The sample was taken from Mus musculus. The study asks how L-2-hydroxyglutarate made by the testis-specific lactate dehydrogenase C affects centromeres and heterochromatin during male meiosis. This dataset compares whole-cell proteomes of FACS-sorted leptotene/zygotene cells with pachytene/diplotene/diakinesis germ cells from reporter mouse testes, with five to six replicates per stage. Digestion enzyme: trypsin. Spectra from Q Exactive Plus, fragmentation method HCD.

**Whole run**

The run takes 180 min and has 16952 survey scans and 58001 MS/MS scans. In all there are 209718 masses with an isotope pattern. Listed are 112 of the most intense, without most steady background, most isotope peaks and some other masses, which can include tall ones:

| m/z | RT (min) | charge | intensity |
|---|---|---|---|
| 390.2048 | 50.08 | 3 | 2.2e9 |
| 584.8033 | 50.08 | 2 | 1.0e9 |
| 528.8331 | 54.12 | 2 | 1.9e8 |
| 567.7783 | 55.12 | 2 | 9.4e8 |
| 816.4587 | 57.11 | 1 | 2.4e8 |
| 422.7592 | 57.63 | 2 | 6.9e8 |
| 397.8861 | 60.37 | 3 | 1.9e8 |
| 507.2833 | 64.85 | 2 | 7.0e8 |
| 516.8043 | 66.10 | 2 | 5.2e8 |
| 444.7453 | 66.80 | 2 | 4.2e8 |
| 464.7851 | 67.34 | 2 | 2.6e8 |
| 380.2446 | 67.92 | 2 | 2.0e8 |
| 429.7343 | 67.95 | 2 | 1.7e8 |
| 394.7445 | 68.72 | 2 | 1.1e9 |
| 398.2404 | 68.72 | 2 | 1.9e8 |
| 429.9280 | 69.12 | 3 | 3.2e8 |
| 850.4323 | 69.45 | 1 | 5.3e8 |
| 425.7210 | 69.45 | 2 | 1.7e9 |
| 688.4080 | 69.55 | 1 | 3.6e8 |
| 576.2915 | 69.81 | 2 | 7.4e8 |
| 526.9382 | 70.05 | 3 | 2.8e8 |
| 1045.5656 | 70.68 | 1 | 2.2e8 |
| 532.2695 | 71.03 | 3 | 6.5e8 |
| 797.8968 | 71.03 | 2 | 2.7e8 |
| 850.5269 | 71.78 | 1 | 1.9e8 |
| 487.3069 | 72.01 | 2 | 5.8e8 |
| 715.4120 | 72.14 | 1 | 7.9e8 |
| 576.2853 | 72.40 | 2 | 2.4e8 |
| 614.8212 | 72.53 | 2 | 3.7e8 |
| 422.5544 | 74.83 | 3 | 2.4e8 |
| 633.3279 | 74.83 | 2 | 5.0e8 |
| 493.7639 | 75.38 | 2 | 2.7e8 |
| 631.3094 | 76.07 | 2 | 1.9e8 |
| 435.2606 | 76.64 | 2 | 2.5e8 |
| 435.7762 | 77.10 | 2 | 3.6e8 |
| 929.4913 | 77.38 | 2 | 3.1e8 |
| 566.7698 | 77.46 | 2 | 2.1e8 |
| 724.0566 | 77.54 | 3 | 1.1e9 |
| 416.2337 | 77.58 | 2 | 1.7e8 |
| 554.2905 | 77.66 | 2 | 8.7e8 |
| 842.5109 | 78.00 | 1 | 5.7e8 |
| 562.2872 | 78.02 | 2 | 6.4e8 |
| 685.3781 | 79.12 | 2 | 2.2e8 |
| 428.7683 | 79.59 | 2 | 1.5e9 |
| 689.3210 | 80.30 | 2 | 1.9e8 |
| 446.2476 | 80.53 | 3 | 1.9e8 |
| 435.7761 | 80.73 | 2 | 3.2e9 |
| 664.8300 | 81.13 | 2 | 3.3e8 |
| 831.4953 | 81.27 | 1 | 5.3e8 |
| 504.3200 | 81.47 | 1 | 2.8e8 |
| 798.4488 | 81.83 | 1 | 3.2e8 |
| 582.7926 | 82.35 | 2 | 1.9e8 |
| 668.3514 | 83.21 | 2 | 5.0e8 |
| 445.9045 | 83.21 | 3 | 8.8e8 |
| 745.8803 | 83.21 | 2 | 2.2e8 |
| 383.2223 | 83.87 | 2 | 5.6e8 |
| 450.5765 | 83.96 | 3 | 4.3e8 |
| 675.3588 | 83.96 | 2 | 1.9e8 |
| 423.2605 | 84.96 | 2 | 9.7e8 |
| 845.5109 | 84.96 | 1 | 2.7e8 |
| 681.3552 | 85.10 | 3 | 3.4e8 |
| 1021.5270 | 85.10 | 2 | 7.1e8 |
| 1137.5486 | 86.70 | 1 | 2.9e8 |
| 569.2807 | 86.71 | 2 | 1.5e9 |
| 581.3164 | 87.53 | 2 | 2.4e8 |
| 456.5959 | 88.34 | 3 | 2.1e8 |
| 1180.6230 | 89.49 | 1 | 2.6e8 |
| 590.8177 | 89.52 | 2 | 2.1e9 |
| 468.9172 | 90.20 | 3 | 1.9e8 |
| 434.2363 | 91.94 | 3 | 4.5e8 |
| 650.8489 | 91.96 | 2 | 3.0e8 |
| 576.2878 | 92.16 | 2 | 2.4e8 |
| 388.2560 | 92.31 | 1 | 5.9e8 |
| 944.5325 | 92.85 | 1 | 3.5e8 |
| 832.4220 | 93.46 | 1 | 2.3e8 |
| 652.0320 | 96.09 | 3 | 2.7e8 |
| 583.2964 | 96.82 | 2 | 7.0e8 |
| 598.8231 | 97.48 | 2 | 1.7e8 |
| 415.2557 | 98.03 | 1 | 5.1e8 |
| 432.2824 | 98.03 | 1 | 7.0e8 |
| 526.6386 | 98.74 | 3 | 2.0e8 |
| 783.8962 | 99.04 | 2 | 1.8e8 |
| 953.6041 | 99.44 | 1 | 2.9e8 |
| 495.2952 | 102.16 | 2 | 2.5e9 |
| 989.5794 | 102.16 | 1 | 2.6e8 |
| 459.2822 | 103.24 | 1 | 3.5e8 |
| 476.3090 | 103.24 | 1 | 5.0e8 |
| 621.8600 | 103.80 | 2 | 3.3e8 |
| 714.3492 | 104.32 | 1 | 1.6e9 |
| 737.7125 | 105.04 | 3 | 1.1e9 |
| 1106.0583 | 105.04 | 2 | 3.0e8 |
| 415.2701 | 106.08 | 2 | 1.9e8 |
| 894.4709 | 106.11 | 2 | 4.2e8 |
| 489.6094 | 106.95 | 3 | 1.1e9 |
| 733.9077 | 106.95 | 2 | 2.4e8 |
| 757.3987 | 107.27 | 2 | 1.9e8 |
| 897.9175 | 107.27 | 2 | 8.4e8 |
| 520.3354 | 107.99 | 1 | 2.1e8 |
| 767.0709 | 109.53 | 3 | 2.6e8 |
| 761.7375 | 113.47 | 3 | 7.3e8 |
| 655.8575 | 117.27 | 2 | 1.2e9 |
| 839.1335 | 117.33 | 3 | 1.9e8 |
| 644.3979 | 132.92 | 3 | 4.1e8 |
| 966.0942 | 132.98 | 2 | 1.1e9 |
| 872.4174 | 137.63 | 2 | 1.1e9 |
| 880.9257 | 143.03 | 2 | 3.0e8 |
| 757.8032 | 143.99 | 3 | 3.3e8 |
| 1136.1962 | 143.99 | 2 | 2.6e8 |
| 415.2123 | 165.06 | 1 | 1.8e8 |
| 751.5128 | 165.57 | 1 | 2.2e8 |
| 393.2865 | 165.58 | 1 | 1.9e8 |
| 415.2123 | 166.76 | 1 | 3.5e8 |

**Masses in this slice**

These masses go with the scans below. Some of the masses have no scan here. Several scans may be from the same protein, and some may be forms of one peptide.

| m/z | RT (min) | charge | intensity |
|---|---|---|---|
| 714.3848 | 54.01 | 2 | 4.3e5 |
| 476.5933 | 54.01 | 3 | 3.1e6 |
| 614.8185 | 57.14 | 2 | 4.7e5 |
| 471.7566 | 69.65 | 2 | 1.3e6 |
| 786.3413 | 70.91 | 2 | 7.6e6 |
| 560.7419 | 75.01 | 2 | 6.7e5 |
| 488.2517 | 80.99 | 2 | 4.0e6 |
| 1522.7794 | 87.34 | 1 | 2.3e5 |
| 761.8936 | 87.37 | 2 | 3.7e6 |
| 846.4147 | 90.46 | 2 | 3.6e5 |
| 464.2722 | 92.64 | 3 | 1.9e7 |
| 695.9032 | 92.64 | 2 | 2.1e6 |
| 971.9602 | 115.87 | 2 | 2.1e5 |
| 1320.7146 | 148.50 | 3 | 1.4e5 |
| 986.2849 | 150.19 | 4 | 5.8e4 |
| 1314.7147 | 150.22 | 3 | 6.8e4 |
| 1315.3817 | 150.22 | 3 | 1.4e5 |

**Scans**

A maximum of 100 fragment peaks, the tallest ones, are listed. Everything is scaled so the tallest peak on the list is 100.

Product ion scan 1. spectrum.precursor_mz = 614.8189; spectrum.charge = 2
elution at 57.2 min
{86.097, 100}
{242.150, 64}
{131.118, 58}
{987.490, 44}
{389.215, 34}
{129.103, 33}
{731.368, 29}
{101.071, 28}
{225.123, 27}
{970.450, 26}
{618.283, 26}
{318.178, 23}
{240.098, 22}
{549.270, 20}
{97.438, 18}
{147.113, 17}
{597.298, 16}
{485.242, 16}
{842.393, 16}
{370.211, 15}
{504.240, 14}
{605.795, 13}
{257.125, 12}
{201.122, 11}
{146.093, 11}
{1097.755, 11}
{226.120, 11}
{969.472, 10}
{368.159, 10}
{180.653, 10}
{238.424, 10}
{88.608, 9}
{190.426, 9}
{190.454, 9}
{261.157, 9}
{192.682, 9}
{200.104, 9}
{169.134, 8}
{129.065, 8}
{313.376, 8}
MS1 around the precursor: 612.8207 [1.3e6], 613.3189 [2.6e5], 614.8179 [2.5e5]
Likeliest peptide: LQQQLNDAGNK (99%)
Labelled peaks: {"L/I immonium": 86.097, "Q immonium": 101.071, "internal AG": 129.065, "y1-H2O+": 129.103, "y1+": 147.113, "b2-NH3+": 225.123, "b2+": 242.150, "internal QQ": 257.125, "y2+": 261.157, "y3+": 318.178, "b3+": 370.211, "y4+": 389.215, "y9-H2O++": 485.242, "y5+": 504.240, "y10-H2O++": 549.270, "y6+": 618.283, "y7+": 731.368, "y8-NH3+": 842.393, "y9-H2O+": 969.472, "y9-NH3+": 970.450, "y9+": 987.490}

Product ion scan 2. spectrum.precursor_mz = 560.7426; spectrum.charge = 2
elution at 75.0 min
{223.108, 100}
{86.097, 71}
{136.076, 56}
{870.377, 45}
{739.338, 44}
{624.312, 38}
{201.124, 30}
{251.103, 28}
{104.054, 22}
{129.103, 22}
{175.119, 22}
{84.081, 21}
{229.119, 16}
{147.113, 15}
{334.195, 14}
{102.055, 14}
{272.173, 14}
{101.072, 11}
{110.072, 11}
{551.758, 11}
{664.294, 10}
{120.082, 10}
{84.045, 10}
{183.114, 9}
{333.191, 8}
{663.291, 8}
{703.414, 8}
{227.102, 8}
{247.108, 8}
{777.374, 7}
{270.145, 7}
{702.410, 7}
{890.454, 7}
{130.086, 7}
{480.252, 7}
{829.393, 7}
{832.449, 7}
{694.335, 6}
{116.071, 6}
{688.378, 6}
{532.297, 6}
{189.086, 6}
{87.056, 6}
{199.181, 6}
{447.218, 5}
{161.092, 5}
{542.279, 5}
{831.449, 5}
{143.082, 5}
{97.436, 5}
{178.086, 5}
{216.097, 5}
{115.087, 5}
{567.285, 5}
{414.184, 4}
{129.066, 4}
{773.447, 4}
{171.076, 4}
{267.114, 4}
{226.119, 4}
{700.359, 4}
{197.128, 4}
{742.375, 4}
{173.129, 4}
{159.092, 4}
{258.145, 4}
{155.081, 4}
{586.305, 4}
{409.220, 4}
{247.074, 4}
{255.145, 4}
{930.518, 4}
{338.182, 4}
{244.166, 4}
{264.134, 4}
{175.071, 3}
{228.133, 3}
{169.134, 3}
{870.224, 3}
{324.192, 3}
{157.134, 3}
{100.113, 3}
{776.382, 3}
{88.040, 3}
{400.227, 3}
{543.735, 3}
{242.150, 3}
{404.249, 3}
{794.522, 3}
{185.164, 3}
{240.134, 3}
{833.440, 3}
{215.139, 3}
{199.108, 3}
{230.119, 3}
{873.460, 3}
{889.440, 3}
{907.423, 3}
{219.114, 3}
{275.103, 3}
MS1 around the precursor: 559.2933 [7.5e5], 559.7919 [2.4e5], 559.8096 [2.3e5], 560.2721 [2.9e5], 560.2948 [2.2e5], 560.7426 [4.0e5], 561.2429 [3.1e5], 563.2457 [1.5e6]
Likeliest peptide: SYMDGSAAYR (99%)
Labelled peaks: {"D immonium": 88.040, "M immonium": 104.054, "Y immonium": 136.076, "y1+": 175.119, "internal GSA": 216.097, "a2+": 223.108, "b2+": 251.103, "y2+": 338.182, "y3+": 409.220, "y4+": 480.252, "y5+": 567.285, "y6+": 624.312, "y7+": 739.338, "y8+": 870.377}

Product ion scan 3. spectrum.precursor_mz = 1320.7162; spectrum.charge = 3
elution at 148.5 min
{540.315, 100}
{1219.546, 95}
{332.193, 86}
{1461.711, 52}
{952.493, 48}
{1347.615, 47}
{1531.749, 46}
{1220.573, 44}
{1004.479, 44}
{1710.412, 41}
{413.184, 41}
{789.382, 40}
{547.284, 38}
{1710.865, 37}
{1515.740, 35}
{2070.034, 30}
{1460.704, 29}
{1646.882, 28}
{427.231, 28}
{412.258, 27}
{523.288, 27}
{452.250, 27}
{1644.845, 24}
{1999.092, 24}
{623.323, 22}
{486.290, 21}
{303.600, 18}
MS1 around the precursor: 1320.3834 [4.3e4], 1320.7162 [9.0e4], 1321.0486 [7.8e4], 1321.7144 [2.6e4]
Likeliest peptide: QGLLGAPPAM(ox)PLLSGPALSTALLQLALQSQSQNQSQGQK at M+2 (90%)
Labelled peaks: {"y3+": 332.193, "b4+": 412.258, "internal PPAM(ox)": 413.184, "b5-NH3+": 452.250, "b6-NH3+": 523.288, "b6+": 540.315, "y5+": 547.284, "internal PPAM(ox)PL": 623.323, "y7+": 789.382, "b10+": 952.493, "y9+": 1004.479, "y11+": 1219.546, "y12+": 1347.615, "y13+": 1460.704, "y13+ isotope": 1461.711, "y14+": 1531.749, "y15+": 1644.845, "y18+": 1999.092}

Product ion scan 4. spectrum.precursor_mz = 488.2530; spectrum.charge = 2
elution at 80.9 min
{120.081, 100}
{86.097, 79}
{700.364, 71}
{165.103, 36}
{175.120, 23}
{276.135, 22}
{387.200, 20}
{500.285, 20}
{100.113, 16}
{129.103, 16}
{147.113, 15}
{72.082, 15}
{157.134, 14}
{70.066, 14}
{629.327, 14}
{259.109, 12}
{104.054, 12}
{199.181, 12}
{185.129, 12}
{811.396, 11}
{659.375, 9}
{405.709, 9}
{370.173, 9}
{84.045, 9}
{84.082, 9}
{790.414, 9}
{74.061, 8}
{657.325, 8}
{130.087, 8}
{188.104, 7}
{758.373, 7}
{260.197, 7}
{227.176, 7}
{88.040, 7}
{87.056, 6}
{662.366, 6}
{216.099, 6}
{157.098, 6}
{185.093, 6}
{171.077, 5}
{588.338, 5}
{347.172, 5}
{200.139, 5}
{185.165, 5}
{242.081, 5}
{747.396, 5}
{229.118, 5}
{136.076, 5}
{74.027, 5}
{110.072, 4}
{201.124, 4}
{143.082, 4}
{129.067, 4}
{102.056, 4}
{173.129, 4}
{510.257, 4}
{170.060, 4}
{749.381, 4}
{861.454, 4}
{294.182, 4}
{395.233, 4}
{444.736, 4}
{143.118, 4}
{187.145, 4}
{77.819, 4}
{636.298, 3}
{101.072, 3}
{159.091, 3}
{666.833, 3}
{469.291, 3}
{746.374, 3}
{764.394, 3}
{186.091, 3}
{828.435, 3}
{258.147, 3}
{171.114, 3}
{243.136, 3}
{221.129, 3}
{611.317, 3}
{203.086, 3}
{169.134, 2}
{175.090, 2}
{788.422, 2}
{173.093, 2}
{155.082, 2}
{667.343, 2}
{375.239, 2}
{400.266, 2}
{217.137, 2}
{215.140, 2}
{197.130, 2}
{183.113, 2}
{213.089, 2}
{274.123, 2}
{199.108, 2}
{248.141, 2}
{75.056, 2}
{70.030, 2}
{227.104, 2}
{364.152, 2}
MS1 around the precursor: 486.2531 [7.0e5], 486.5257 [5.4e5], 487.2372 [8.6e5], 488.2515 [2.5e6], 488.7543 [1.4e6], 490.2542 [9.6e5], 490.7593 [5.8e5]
Likeliest peptide: FQAEIPDR (90%)
Labelled peaks: {"P immonium": 70.066, "E-H2O immonium": 84.045, "L/I immonium": 86.097, "D immonium": 88.040, "Q immonium": 101.072, "E immonium": 102.056, "F immonium": 120.081, "y1+": 175.120, "internal PD-CO": 185.093, "internal PD": 213.089, "internal EI-CO": 215.140, "internal EI": 243.136, "a2+": 248.141, "b2-NH3+": 259.109, "b2+": 276.135, "b3+": 347.172, "y3-NH3+": 370.173, "y3+": 387.200, "y7-H2O++": 405.709, "y4+": 500.285, "y5-H2O+": 611.317, "y5+": 629.327, "y6+": 700.364, "y7-NH3+": 811.396}

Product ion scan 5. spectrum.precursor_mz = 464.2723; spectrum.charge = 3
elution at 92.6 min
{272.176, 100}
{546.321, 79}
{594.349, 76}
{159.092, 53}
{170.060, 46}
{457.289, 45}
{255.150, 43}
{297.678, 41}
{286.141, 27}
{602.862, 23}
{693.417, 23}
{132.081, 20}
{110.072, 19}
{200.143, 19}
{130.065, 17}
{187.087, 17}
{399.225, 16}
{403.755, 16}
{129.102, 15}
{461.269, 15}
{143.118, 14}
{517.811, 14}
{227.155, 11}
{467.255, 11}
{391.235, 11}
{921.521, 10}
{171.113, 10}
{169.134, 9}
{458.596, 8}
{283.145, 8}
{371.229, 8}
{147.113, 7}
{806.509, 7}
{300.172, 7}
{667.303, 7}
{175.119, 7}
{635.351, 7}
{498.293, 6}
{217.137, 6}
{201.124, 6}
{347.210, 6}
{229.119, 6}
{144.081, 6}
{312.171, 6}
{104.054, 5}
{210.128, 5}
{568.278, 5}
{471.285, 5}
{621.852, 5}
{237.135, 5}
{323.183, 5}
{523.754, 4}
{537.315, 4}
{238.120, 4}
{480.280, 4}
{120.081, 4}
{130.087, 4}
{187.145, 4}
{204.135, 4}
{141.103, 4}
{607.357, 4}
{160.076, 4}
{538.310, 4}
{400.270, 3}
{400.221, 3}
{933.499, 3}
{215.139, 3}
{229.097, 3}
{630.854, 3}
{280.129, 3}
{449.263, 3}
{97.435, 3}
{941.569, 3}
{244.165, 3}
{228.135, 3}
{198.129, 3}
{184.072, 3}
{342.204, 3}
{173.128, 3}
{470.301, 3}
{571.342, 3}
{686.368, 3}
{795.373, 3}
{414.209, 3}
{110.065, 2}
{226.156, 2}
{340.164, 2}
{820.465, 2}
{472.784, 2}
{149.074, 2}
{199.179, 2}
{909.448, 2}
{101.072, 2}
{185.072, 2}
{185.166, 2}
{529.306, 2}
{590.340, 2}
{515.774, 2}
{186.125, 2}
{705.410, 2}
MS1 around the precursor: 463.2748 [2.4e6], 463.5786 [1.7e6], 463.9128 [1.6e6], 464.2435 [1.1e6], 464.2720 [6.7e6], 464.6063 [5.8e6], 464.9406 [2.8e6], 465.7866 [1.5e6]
Likeliest peptide: WIGLDLVHGKPR (99%)
Labelled peaks: {"H immonium": 110.072, "internal IG-CO": 143.118, "W immonium": 159.092, "internal IG": 171.113, "y1+": 175.119, "internal GK": 186.125, "internal LD-CO": 201.124, "internal KP": 226.156, "internal LD": 229.119, "internal VH": 237.135, "y2+": 272.176, "internal GLD": 286.141, "y5++": 297.678, "b2+": 300.172, "internal HGK": 323.183, "internal LDL": 342.204, "y6++": 347.210, "internal IGLD": 399.225, "y3+": 400.270, "y7++": 403.755, "y4+": 457.289, "parent-NH3+++": 458.596, "y8++": 461.269, "y9++": 517.811, "y10-H2O++": 537.315, "y10++": 546.321, "y5+": 594.349, "y11++": 602.862, "y6+": 693.417, "y7+": 806.509, "y8+": 921.521}

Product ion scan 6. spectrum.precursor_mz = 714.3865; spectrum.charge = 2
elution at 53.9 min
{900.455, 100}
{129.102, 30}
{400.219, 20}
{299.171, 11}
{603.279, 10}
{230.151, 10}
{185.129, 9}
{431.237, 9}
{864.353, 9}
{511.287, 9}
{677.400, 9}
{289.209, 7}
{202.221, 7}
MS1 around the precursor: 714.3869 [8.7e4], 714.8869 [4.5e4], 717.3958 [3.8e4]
Likeliest peptide: LANTKPTVGDGQAR (90%)
Labelled peaks: {"b2+": 185.129, "internal TK": 230.151, "b3+": 299.171, "b4+": 400.219, "y4+": 431.237, "b5-NH3+": 511.287, "y6+": 603.279, "y9+": 900.455}

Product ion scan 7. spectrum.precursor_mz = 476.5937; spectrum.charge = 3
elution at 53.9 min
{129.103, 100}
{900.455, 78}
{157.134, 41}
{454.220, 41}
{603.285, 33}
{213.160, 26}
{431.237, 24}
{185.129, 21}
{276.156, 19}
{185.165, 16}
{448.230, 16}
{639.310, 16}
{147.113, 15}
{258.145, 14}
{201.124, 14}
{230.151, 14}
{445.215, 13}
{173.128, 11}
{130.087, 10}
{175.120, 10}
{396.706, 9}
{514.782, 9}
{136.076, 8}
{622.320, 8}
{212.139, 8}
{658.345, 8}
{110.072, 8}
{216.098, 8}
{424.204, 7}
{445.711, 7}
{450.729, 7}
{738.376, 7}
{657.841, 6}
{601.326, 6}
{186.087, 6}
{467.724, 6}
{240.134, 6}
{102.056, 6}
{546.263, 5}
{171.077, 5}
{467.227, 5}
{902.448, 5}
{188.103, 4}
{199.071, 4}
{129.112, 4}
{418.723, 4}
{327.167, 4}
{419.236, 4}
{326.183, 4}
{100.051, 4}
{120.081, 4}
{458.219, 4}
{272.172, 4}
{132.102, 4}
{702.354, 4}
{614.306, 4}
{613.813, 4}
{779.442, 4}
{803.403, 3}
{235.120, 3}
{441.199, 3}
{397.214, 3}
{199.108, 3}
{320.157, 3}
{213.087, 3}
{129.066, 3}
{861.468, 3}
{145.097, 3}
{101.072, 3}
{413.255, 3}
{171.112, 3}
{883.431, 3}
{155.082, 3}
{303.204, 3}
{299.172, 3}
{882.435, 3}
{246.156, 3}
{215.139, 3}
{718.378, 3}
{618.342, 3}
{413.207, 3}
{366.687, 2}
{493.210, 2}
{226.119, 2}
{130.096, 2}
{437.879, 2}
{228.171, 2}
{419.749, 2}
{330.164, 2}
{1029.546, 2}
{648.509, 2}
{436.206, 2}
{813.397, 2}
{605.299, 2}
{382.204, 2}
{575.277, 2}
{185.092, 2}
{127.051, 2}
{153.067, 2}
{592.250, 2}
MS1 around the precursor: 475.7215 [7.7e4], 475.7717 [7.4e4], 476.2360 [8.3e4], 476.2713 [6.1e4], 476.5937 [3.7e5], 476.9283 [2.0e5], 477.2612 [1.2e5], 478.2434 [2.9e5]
The same neutral mass as scan 6, in a different charge state and at about the same time. The peaks in common include scan 6's b2+, b3+, y4+, y6+ and y9+.
Likeliest peptide: LANTKPTVGDGQAR (99%)
Labelled peaks: {"Q immonium": 101.072, "R immonium": 129.112, "a2+": 157.134, "y1+": 175.120, "b2+": 185.129, "internal TVG-H2O": 240.134, "y2+": 246.156, "internal TVG": 258.145, "b3+": 299.172, "b4-H2O+": 382.204, "y4+": 431.237, "y9++": 450.729, "y10++": 514.782, "y5+": 546.263, "y6+": 603.285, "y12-NH3++": 613.813, "y12++": 622.320, "y13++": 657.841, "y13++ isotope": 658.345, "y7+": 702.354, "y8+": 803.403, "y9-H2O+": 882.435, "y9-NH3+": 883.431, "y9+": 900.455}

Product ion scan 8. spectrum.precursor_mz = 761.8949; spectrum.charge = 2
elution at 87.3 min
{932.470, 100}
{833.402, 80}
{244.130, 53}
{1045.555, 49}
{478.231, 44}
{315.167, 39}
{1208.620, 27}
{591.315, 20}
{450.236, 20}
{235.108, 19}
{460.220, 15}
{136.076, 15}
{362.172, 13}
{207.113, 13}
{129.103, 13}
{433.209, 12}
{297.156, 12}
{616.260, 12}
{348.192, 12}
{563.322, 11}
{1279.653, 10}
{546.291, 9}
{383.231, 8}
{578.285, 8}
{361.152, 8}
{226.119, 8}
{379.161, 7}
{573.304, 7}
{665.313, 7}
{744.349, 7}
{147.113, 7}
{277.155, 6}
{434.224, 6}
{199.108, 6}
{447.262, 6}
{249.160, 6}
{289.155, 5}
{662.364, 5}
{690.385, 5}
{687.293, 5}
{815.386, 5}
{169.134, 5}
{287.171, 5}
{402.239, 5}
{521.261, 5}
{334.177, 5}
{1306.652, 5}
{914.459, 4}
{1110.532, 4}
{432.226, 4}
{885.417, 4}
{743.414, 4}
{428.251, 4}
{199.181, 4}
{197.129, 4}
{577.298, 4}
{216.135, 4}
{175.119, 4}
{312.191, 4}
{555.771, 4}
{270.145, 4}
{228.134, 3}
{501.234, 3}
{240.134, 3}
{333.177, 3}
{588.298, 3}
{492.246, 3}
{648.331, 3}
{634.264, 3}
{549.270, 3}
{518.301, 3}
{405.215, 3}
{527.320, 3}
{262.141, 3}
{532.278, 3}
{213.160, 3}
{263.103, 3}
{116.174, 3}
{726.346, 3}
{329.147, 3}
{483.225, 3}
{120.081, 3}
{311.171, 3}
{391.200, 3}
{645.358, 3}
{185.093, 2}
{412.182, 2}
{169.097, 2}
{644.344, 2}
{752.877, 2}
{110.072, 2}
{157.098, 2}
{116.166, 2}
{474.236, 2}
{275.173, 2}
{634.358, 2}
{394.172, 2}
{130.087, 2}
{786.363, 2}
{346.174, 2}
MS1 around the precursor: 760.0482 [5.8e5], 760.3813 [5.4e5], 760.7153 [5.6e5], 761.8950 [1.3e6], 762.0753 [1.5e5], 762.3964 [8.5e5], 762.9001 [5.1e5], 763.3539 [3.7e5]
Likeliest peptide: SGVAYIVAPSGSTADK (99%)
Labelled peaks: {"y1-H2O+": 129.103, "y1-NH3+": 130.087, "Y immonium": 136.076, "y1+": 147.113, "internal GV": 157.098, "internal AP": 169.097, "internal PS": 185.093, "internal AY-CO": 207.113, "internal IV": 213.160, "a3+": 216.135, "b3-H2O+": 226.119, "internal GVA": 228.134, "internal AY": 235.108, "b3+": 244.130, "internal YI-CO": 249.160, "y2+": 262.141, "internal YI": 277.155, "a4+": 287.171, "b4-H2O+": 297.156, "b4+": 315.167, "internal PSGS": 329.147, "y3+": 333.177, "internal VAY": 334.177, "internal AYI": 348.192, "internal GVAY": 391.200, "y4+": 434.224, "internal VAYI": 447.262, "a5+": 450.236, "b5-H2O+": 460.220, "b5+": 478.231, "internal PSGSTA": 501.234, "y5+": 521.261, "a6+": 563.322, "b6-H2O+": 573.304, "y6+": 578.285, "b6+": 591.315, "y7+": 665.313, "b7+": 690.385, "b8-H2O+": 743.414, "y8-H2O+": 744.349, "y9-H2O+": 815.386, "y9+": 833.402, "y10-H2O+": 914.459, "y10+": 932.470, "y11+": 1045.555, "y12+": 1208.620, "y13+": 1279.653}

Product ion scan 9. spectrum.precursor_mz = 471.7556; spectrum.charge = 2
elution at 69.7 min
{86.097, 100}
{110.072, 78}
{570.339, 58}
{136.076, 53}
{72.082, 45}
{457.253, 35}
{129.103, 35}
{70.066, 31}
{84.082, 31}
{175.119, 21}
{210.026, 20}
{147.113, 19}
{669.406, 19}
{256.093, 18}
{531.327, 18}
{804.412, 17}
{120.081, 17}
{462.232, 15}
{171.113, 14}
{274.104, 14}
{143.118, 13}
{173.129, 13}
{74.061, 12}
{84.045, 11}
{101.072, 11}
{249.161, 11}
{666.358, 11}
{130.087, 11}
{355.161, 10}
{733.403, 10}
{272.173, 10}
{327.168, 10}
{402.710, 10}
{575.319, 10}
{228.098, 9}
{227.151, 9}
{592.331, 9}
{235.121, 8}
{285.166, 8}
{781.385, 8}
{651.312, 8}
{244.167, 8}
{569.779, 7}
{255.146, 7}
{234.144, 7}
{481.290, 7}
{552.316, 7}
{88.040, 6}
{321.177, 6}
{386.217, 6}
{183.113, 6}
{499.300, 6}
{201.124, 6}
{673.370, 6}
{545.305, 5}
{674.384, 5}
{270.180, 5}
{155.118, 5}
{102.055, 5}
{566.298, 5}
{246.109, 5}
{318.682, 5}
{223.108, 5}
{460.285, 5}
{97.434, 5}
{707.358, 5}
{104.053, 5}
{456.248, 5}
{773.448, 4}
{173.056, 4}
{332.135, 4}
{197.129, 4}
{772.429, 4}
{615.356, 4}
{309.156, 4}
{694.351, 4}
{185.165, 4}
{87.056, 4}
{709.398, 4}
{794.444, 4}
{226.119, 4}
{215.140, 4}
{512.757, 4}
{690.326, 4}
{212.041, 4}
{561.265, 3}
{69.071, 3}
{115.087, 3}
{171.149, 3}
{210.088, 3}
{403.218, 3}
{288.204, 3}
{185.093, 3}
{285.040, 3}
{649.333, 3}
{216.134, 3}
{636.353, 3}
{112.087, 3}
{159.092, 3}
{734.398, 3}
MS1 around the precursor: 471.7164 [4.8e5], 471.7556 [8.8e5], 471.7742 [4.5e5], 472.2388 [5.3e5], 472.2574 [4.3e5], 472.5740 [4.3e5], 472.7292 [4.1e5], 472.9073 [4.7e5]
Likeliest peptide: DGTVLANPR (99%)
Labelled peaks: {"P immonium": 70.066, "V immonium": 72.082, "T immonium": 74.061, "L/I immonium": 86.097, "N immonium": 87.056, "a1+": 88.040, "R-NH3 immonium": 112.087, "b2+": 173.056, "y1+": 175.119, "a3+": 246.109, "y2-NH3+": 255.146, "b3-H2O+": 256.093, "y2+": 272.173, "b3+": 274.104, "b4-H2O+": 355.161, "y3+": 386.217, "y4+": 457.253, "y5+": 570.339, "y6+": 669.406}

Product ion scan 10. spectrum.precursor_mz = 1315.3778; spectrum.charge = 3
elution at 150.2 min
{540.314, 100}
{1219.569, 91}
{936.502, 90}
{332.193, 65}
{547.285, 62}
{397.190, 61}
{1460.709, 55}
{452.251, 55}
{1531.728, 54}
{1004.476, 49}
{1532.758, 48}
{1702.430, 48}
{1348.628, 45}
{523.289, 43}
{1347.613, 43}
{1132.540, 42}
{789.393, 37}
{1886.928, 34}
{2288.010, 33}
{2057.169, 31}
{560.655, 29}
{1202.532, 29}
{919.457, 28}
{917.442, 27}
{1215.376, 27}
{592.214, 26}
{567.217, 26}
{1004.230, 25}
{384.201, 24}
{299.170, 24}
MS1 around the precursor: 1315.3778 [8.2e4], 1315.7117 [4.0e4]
Likeliest peptide: QGLLGAPPAMPLLSGPALSTALLQLALQSQSQNQSQGQK at M+2 (50%); else QGLLGAPPAMPLLSGPALSTALLQ(deam)LALQSQSQNQSQGQK at M+1 (40%)
The extra dalton could be deamidation or an isotope peak.
Labelled peaks for the first candidate: {"b3+": 299.170, "y3+": 332.193, "internal PPAM": 397.190, "b5-NH3+": 452.251, "b6-NH3+": 523.289, "b6+": 540.314, "y5+": 547.285, "y7+": 789.393, "y8+": 917.442, "b10-NH3+": 919.457, "b10+": 936.502, "y9+": 1004.476, "y10+": 1132.540, "y11-NH3+": 1202.532, "y11+": 1219.569, "y12+": 1347.613, "y13+": 1460.709, "y14+": 1531.728, "b22+": 2057.169}

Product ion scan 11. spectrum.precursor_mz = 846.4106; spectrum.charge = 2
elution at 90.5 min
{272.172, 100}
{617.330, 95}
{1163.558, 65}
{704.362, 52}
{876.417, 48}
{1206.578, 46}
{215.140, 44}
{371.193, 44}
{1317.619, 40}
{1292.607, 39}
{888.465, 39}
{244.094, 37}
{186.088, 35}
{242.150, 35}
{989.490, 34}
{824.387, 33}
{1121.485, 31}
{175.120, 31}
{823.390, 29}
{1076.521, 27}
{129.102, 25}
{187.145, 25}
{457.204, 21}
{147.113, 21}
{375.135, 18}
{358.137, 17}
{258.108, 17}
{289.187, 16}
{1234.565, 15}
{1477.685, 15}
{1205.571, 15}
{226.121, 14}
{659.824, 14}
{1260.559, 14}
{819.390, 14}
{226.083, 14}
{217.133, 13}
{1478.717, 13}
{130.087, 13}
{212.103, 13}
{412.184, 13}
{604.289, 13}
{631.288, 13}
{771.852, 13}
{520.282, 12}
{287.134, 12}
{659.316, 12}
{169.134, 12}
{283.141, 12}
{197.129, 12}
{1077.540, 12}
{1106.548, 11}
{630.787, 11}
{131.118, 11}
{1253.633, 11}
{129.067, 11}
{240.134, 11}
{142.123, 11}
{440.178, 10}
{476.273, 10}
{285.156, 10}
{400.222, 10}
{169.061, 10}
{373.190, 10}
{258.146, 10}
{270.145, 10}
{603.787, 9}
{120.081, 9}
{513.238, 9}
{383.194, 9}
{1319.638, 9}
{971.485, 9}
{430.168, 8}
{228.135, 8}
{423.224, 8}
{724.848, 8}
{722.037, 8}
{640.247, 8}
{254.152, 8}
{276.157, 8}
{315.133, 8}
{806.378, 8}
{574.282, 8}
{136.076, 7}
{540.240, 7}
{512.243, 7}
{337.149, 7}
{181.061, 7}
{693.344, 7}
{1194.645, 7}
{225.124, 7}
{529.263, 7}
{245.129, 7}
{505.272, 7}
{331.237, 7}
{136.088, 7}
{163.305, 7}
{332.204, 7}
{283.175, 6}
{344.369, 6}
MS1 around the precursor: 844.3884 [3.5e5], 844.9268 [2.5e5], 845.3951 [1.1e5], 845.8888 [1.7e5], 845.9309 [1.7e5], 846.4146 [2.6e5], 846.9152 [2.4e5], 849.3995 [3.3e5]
Likeliest peptide: LTGQESSLGDSPPFEK (99%)
Labelled peaks: {"F immonium": 120.081, "y1-H2O+": 129.102, "y1-NH3+": 130.087, "y1+": 147.113, "a2+": 187.145, "b2-H2O+": 197.129, "b2+": 215.140, "b3-H2O+": 254.152, "y2-H2O+": 258.146, "y2+": 276.157, "internal TGQ": 287.134, "internal GQE": 315.133, "b4-NH3+": 383.194, "b4+": 400.222, "y3+": 423.224, "b5-NH3+": 512.243, "y4+": 520.282, "b5+": 529.263, "y5+": 617.330, "y6+": 704.362, "y7+": 819.390, "y8+": 876.417, "y9-H2O+": 971.485, "y9+": 989.490, "y10+": 1076.521, "y11+": 1163.558, "y12+": 1292.607, "y14+": 1477.685}

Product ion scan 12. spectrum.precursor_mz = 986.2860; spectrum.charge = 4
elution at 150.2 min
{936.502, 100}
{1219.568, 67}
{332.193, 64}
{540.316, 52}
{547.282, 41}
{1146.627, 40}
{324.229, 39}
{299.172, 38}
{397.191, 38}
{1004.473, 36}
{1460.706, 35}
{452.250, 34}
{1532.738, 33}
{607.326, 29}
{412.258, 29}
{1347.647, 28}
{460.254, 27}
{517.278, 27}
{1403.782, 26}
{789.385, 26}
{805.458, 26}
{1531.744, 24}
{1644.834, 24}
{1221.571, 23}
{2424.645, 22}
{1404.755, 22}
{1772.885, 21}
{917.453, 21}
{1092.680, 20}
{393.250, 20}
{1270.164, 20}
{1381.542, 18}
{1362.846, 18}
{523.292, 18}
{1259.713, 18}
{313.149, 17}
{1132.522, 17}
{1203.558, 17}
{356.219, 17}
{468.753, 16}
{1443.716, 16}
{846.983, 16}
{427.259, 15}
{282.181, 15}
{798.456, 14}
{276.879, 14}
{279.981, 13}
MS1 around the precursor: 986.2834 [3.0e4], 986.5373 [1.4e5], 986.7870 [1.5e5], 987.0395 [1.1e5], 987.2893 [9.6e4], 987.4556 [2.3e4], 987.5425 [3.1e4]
Likeliest peptide: QGLLGAPPAMPLLSGPALSTALLQLALQSQSQNQSQGQK (99%)
Labelled peaks: {"internal PAL": 282.181, "b3+": 299.172, "internal SGPA": 313.149, "internal PLL": 324.229, "y3+": 332.193, "internal PPAM": 397.191, "b4+": 412.258, "b5-NH3+": 452.250, "y4+": 460.254, "b6-NH3+": 523.292, "b6+": 540.316, "y5+": 547.282, "internal PPAMPL": 607.326, "y7+": 789.385, "b9+": 805.458, "y8+": 917.453, "b10+": 936.502, "y9+": 1004.473, "y10+": 1132.522, "b12+": 1146.627, "y11+": 1219.568, "b13+": 1259.713, "y24++": 1270.164, "y12+": 1347.647, "b15+": 1403.782, "y13+": 1460.706, "y14+": 1531.744, "y14+ isotope": 1532.738, "y15+": 1644.834, "y16+": 1772.885}

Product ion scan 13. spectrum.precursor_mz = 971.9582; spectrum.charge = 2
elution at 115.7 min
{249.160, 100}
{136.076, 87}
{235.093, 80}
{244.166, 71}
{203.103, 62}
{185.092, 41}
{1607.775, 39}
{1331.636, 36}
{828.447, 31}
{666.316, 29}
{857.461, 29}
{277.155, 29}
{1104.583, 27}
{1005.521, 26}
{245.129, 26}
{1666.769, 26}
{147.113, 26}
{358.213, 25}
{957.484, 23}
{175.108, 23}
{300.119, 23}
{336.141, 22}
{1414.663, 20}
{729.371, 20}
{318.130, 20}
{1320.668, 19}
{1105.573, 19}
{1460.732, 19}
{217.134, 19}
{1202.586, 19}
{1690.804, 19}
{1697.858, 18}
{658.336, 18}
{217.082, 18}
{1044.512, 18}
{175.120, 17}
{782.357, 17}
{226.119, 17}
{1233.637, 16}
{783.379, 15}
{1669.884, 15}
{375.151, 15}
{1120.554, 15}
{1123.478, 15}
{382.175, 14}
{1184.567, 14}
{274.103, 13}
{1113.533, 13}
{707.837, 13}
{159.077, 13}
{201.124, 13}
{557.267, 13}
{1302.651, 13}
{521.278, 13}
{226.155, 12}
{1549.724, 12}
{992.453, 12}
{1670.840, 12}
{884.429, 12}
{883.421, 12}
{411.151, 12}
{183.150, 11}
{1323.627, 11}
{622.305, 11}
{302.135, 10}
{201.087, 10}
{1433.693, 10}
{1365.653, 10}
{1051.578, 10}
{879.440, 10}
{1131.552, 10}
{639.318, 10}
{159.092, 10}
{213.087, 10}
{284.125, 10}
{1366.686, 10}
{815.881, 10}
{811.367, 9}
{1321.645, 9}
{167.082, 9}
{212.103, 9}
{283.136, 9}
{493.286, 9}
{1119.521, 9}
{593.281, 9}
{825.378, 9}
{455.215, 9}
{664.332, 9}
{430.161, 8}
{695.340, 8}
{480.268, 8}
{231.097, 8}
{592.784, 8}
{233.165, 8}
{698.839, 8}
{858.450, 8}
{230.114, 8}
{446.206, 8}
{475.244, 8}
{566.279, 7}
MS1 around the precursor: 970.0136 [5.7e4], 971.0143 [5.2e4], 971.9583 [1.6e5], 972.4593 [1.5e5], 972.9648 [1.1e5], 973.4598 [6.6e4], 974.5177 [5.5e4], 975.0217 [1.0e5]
Likeliest peptide: LYPFIYHAVESSAETTD (99%)
Labelled peaks: {"Y immonium": 136.076, "y2-H2O+": 217.082, "y2+": 235.093, "a2+": 249.160, "b2+": 277.155, "internal AET-H2O": 284.125, "internal AET": 302.135, "y3-H2O+": 318.130, "y3+": 336.141, "internal PFI": 358.213, "internal ESSA": 375.151, "a4+": 493.286, "b4+": 521.278, "internal PFIYH": 658.336, "b12-H2O++": 695.340, "internal PFIYHA": 729.371, "b8+": 1005.521, "b9+": 1104.583, "b10+": 1233.637, "b11-H2O+": 1302.651, "b11+": 1320.668, "b13-H2O+": 1460.732, "b14+": 1607.775, "y15+": 1666.769, "b15-H2O+": 1690.804}

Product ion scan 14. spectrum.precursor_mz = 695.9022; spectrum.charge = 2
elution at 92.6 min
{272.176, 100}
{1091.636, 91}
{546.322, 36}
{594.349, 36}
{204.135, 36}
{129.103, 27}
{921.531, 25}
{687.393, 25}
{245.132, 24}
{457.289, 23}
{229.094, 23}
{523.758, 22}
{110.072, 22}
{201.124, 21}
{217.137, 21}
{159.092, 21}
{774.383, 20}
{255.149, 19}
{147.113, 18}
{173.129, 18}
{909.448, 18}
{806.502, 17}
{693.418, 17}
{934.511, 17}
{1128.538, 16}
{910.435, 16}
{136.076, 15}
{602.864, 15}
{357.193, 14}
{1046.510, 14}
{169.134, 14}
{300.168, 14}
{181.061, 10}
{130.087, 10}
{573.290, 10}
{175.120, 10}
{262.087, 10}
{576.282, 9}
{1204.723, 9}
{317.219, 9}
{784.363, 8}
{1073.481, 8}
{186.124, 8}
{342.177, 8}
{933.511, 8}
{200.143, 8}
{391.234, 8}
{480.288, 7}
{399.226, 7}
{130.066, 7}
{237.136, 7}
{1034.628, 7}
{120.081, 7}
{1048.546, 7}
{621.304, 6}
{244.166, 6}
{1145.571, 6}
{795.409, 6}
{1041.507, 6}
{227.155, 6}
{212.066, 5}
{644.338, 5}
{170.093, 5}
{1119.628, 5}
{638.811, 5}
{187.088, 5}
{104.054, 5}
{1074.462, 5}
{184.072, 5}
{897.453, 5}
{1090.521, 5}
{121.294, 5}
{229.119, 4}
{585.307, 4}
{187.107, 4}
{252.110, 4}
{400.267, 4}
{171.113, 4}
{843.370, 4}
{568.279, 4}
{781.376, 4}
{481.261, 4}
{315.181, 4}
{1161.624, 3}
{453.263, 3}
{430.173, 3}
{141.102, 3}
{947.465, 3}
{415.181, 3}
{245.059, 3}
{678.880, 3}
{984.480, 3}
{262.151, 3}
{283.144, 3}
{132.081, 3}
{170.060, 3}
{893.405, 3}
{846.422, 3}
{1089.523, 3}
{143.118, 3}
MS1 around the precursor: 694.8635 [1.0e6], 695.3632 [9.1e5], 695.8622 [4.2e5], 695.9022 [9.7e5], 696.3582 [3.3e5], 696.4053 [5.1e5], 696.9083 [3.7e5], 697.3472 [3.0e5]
The same neutral mass as scan 5, at another charge and at about the same time. Recurring here: scan 5's y3+, y4+, y5+, y6+, y7+, y8+, y10++ and y11++.
Likeliest peptide: WIGLDLVHGKPR (99%)
Labelled peaks: {"H immonium": 110.072, "internal IG-CO": 143.118, "W immonium": 159.092, "internal IG": 171.113, "y1+": 175.120, "internal GK": 186.124, "internal LD-CO": 201.124, "internal LD": 229.119, "internal VH": 237.136, "y2-NH3+": 255.149, "y2+": 272.176, "b2+": 300.168, "b3+": 357.193, "internal IGLD": 399.226, "y3+": 400.267, "y4+": 457.289, "y10++": 546.322, "b5+": 585.307, "y5+": 594.349, "y11++": 602.864, "parent-NH3++": 687.393, "y6+": 693.418, "y7+": 806.502, "y8+": 921.531, "b8+": 934.511, "y10+": 1091.636, "b10+": 1119.628, "y11+": 1204.723}

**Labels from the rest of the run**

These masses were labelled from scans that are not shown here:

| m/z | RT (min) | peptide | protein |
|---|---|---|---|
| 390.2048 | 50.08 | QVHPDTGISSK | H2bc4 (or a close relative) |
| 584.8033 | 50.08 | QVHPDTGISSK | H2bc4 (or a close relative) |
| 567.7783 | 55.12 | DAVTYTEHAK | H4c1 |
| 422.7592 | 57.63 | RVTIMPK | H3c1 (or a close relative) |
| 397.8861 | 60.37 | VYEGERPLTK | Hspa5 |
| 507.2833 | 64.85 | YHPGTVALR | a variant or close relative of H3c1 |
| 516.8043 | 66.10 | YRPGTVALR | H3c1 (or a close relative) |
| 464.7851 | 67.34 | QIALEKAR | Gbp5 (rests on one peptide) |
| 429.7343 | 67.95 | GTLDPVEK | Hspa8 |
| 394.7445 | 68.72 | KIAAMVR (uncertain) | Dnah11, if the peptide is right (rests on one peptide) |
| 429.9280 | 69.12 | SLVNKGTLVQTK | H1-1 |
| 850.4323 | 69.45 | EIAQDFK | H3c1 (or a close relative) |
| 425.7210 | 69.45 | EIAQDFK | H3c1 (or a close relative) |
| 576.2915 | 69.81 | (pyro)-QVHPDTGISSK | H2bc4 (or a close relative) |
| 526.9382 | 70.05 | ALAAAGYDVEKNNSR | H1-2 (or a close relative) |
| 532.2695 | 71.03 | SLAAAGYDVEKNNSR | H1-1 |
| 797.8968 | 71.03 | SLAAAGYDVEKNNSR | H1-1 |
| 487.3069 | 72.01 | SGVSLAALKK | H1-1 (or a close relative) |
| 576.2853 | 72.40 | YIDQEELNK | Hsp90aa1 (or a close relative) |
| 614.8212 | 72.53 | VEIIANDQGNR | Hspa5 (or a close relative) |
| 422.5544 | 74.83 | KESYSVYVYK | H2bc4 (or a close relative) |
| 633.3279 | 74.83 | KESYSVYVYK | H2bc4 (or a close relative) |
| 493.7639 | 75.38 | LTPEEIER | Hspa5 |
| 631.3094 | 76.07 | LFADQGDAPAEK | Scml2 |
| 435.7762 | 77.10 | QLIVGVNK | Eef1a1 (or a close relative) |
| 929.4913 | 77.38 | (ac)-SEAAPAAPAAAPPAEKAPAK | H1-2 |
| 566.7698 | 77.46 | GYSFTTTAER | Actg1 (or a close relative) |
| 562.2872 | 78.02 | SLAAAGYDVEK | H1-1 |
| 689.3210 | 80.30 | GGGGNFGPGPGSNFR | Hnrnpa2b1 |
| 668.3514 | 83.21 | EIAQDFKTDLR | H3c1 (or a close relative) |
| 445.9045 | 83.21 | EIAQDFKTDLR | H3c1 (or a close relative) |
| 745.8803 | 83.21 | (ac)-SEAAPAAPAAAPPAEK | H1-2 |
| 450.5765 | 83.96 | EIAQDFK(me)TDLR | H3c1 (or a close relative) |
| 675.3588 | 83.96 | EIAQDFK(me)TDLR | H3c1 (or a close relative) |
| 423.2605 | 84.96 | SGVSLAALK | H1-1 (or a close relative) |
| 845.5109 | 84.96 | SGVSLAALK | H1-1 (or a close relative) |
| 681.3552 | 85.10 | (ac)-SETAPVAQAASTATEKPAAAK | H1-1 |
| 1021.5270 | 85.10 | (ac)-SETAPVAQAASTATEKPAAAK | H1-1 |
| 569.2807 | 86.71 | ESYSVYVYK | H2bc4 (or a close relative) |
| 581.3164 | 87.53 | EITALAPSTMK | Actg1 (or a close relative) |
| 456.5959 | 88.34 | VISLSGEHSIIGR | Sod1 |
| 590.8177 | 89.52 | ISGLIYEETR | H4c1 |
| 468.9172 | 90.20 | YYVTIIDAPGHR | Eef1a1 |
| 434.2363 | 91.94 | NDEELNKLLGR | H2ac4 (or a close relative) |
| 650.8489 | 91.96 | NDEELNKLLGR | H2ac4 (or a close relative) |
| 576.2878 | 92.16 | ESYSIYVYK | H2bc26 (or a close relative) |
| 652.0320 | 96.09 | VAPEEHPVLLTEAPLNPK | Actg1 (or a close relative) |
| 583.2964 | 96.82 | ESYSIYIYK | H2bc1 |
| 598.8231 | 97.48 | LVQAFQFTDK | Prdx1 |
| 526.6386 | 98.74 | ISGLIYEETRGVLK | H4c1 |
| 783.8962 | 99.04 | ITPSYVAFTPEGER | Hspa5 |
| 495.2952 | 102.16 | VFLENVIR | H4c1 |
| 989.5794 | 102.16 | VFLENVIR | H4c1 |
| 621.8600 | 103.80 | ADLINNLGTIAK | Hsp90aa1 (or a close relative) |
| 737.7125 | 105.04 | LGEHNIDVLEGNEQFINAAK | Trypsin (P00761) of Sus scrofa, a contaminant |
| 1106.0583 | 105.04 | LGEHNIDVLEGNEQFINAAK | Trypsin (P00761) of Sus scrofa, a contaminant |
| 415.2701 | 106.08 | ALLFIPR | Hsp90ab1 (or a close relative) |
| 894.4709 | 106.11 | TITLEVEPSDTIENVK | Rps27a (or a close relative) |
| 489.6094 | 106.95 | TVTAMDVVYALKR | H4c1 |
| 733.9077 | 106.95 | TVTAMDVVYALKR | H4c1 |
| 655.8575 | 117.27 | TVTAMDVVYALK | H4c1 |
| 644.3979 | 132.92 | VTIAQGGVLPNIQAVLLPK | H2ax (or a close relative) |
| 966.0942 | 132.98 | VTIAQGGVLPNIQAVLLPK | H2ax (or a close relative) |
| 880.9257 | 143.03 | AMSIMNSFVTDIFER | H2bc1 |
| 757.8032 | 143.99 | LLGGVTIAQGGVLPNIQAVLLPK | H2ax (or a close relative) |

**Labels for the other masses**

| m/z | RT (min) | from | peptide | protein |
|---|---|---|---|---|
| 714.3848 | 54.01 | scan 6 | LANTKPTVGDGQAR | Parg |
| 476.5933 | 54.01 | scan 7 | LANTKPTVGDGQAR | Parg |
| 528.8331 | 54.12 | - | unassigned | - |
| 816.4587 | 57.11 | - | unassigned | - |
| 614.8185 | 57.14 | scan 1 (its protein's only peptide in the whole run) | LQQQLNDAGNK | Cep120 (rests on one peptide) |
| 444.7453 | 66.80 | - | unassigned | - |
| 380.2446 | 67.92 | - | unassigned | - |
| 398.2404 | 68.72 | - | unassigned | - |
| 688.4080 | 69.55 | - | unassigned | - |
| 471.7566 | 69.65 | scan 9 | DGTVLANPR | Osgep |
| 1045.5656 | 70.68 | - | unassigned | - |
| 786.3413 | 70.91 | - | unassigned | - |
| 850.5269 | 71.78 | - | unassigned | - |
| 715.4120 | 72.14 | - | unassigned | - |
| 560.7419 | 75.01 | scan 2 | SYMDGSAAYR | Sorl1 |
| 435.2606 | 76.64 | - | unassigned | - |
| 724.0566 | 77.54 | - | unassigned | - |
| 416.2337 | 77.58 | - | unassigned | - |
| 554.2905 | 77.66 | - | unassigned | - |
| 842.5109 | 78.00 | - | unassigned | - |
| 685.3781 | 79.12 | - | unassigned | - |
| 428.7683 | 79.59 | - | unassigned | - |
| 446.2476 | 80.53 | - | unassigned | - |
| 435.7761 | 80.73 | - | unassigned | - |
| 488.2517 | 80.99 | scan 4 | FQAEIPDR | Mta2 |
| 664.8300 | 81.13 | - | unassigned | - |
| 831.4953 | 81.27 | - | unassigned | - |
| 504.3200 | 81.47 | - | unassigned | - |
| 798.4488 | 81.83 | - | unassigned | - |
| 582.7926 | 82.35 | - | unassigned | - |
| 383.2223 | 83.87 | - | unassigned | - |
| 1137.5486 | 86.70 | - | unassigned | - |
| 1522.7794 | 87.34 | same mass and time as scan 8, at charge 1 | SGVAYIVAPSGSTADK | Atic |
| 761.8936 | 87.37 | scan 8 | SGVAYIVAPSGSTADK | Atic |
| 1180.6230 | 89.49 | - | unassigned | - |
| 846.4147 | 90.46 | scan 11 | LTGQESSLGDSPPFEK | Parg |
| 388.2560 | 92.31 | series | likely a PEG-type polymer or detergent, in a series 44.026 Da apart in neutral mass | - |
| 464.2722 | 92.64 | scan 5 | WIGLDLVHGKPR | Tcp1 |
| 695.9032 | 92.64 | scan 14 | WIGLDLVHGKPR | Tcp1 |
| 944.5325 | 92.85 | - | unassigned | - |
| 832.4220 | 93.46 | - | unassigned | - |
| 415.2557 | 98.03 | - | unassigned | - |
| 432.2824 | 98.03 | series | likely a PEG-type polymer or detergent, in a series 44.026 Da apart in neutral mass | - |
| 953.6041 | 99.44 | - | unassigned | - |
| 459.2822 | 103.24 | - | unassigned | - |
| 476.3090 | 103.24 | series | likely a PEG-type polymer or detergent, in a series 44.026 Da apart in neutral mass | - |
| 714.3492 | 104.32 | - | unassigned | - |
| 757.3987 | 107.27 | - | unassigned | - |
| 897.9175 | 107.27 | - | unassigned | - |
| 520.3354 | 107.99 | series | likely a PEG-type polymer or detergent, in a series 44.026 Da apart in neutral mass | - |
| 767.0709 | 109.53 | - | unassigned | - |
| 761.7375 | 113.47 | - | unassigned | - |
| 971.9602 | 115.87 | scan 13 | LYPFIYHAVESSAETTD | Parg |
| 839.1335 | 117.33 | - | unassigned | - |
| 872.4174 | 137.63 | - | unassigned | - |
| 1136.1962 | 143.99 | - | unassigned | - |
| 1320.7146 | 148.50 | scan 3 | QGLLGAPPAM(ox)PLLSGPALSTALLQLALQSQSQNQSQGQK at M+2 | Raver1 |
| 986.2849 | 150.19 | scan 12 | QGLLGAPPAMPLLSGPALSTALLQLALQSQSQNQSQGQK | Raver1 |
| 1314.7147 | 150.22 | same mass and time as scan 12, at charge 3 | QGLLGAPPAMPLLSGPALSTALLQLALQSQSQNQSQGQK | Raver1 |
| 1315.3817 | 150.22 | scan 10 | QGLLGAPPAMPLLSGPALSTALLQLALQSQSQNQSQGQK at M+2 (uncertain) | Raver1 |
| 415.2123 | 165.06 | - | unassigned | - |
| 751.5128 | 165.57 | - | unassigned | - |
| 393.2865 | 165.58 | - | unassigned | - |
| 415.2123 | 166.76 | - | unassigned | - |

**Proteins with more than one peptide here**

- Scans 6, 7, 11 and 13: 3 peptides of Poly(ADP-ribose) glycohydrolase (Parg, O88622). These scans cover residues 214-227, 276-291 and 945-961 of its 969 residues.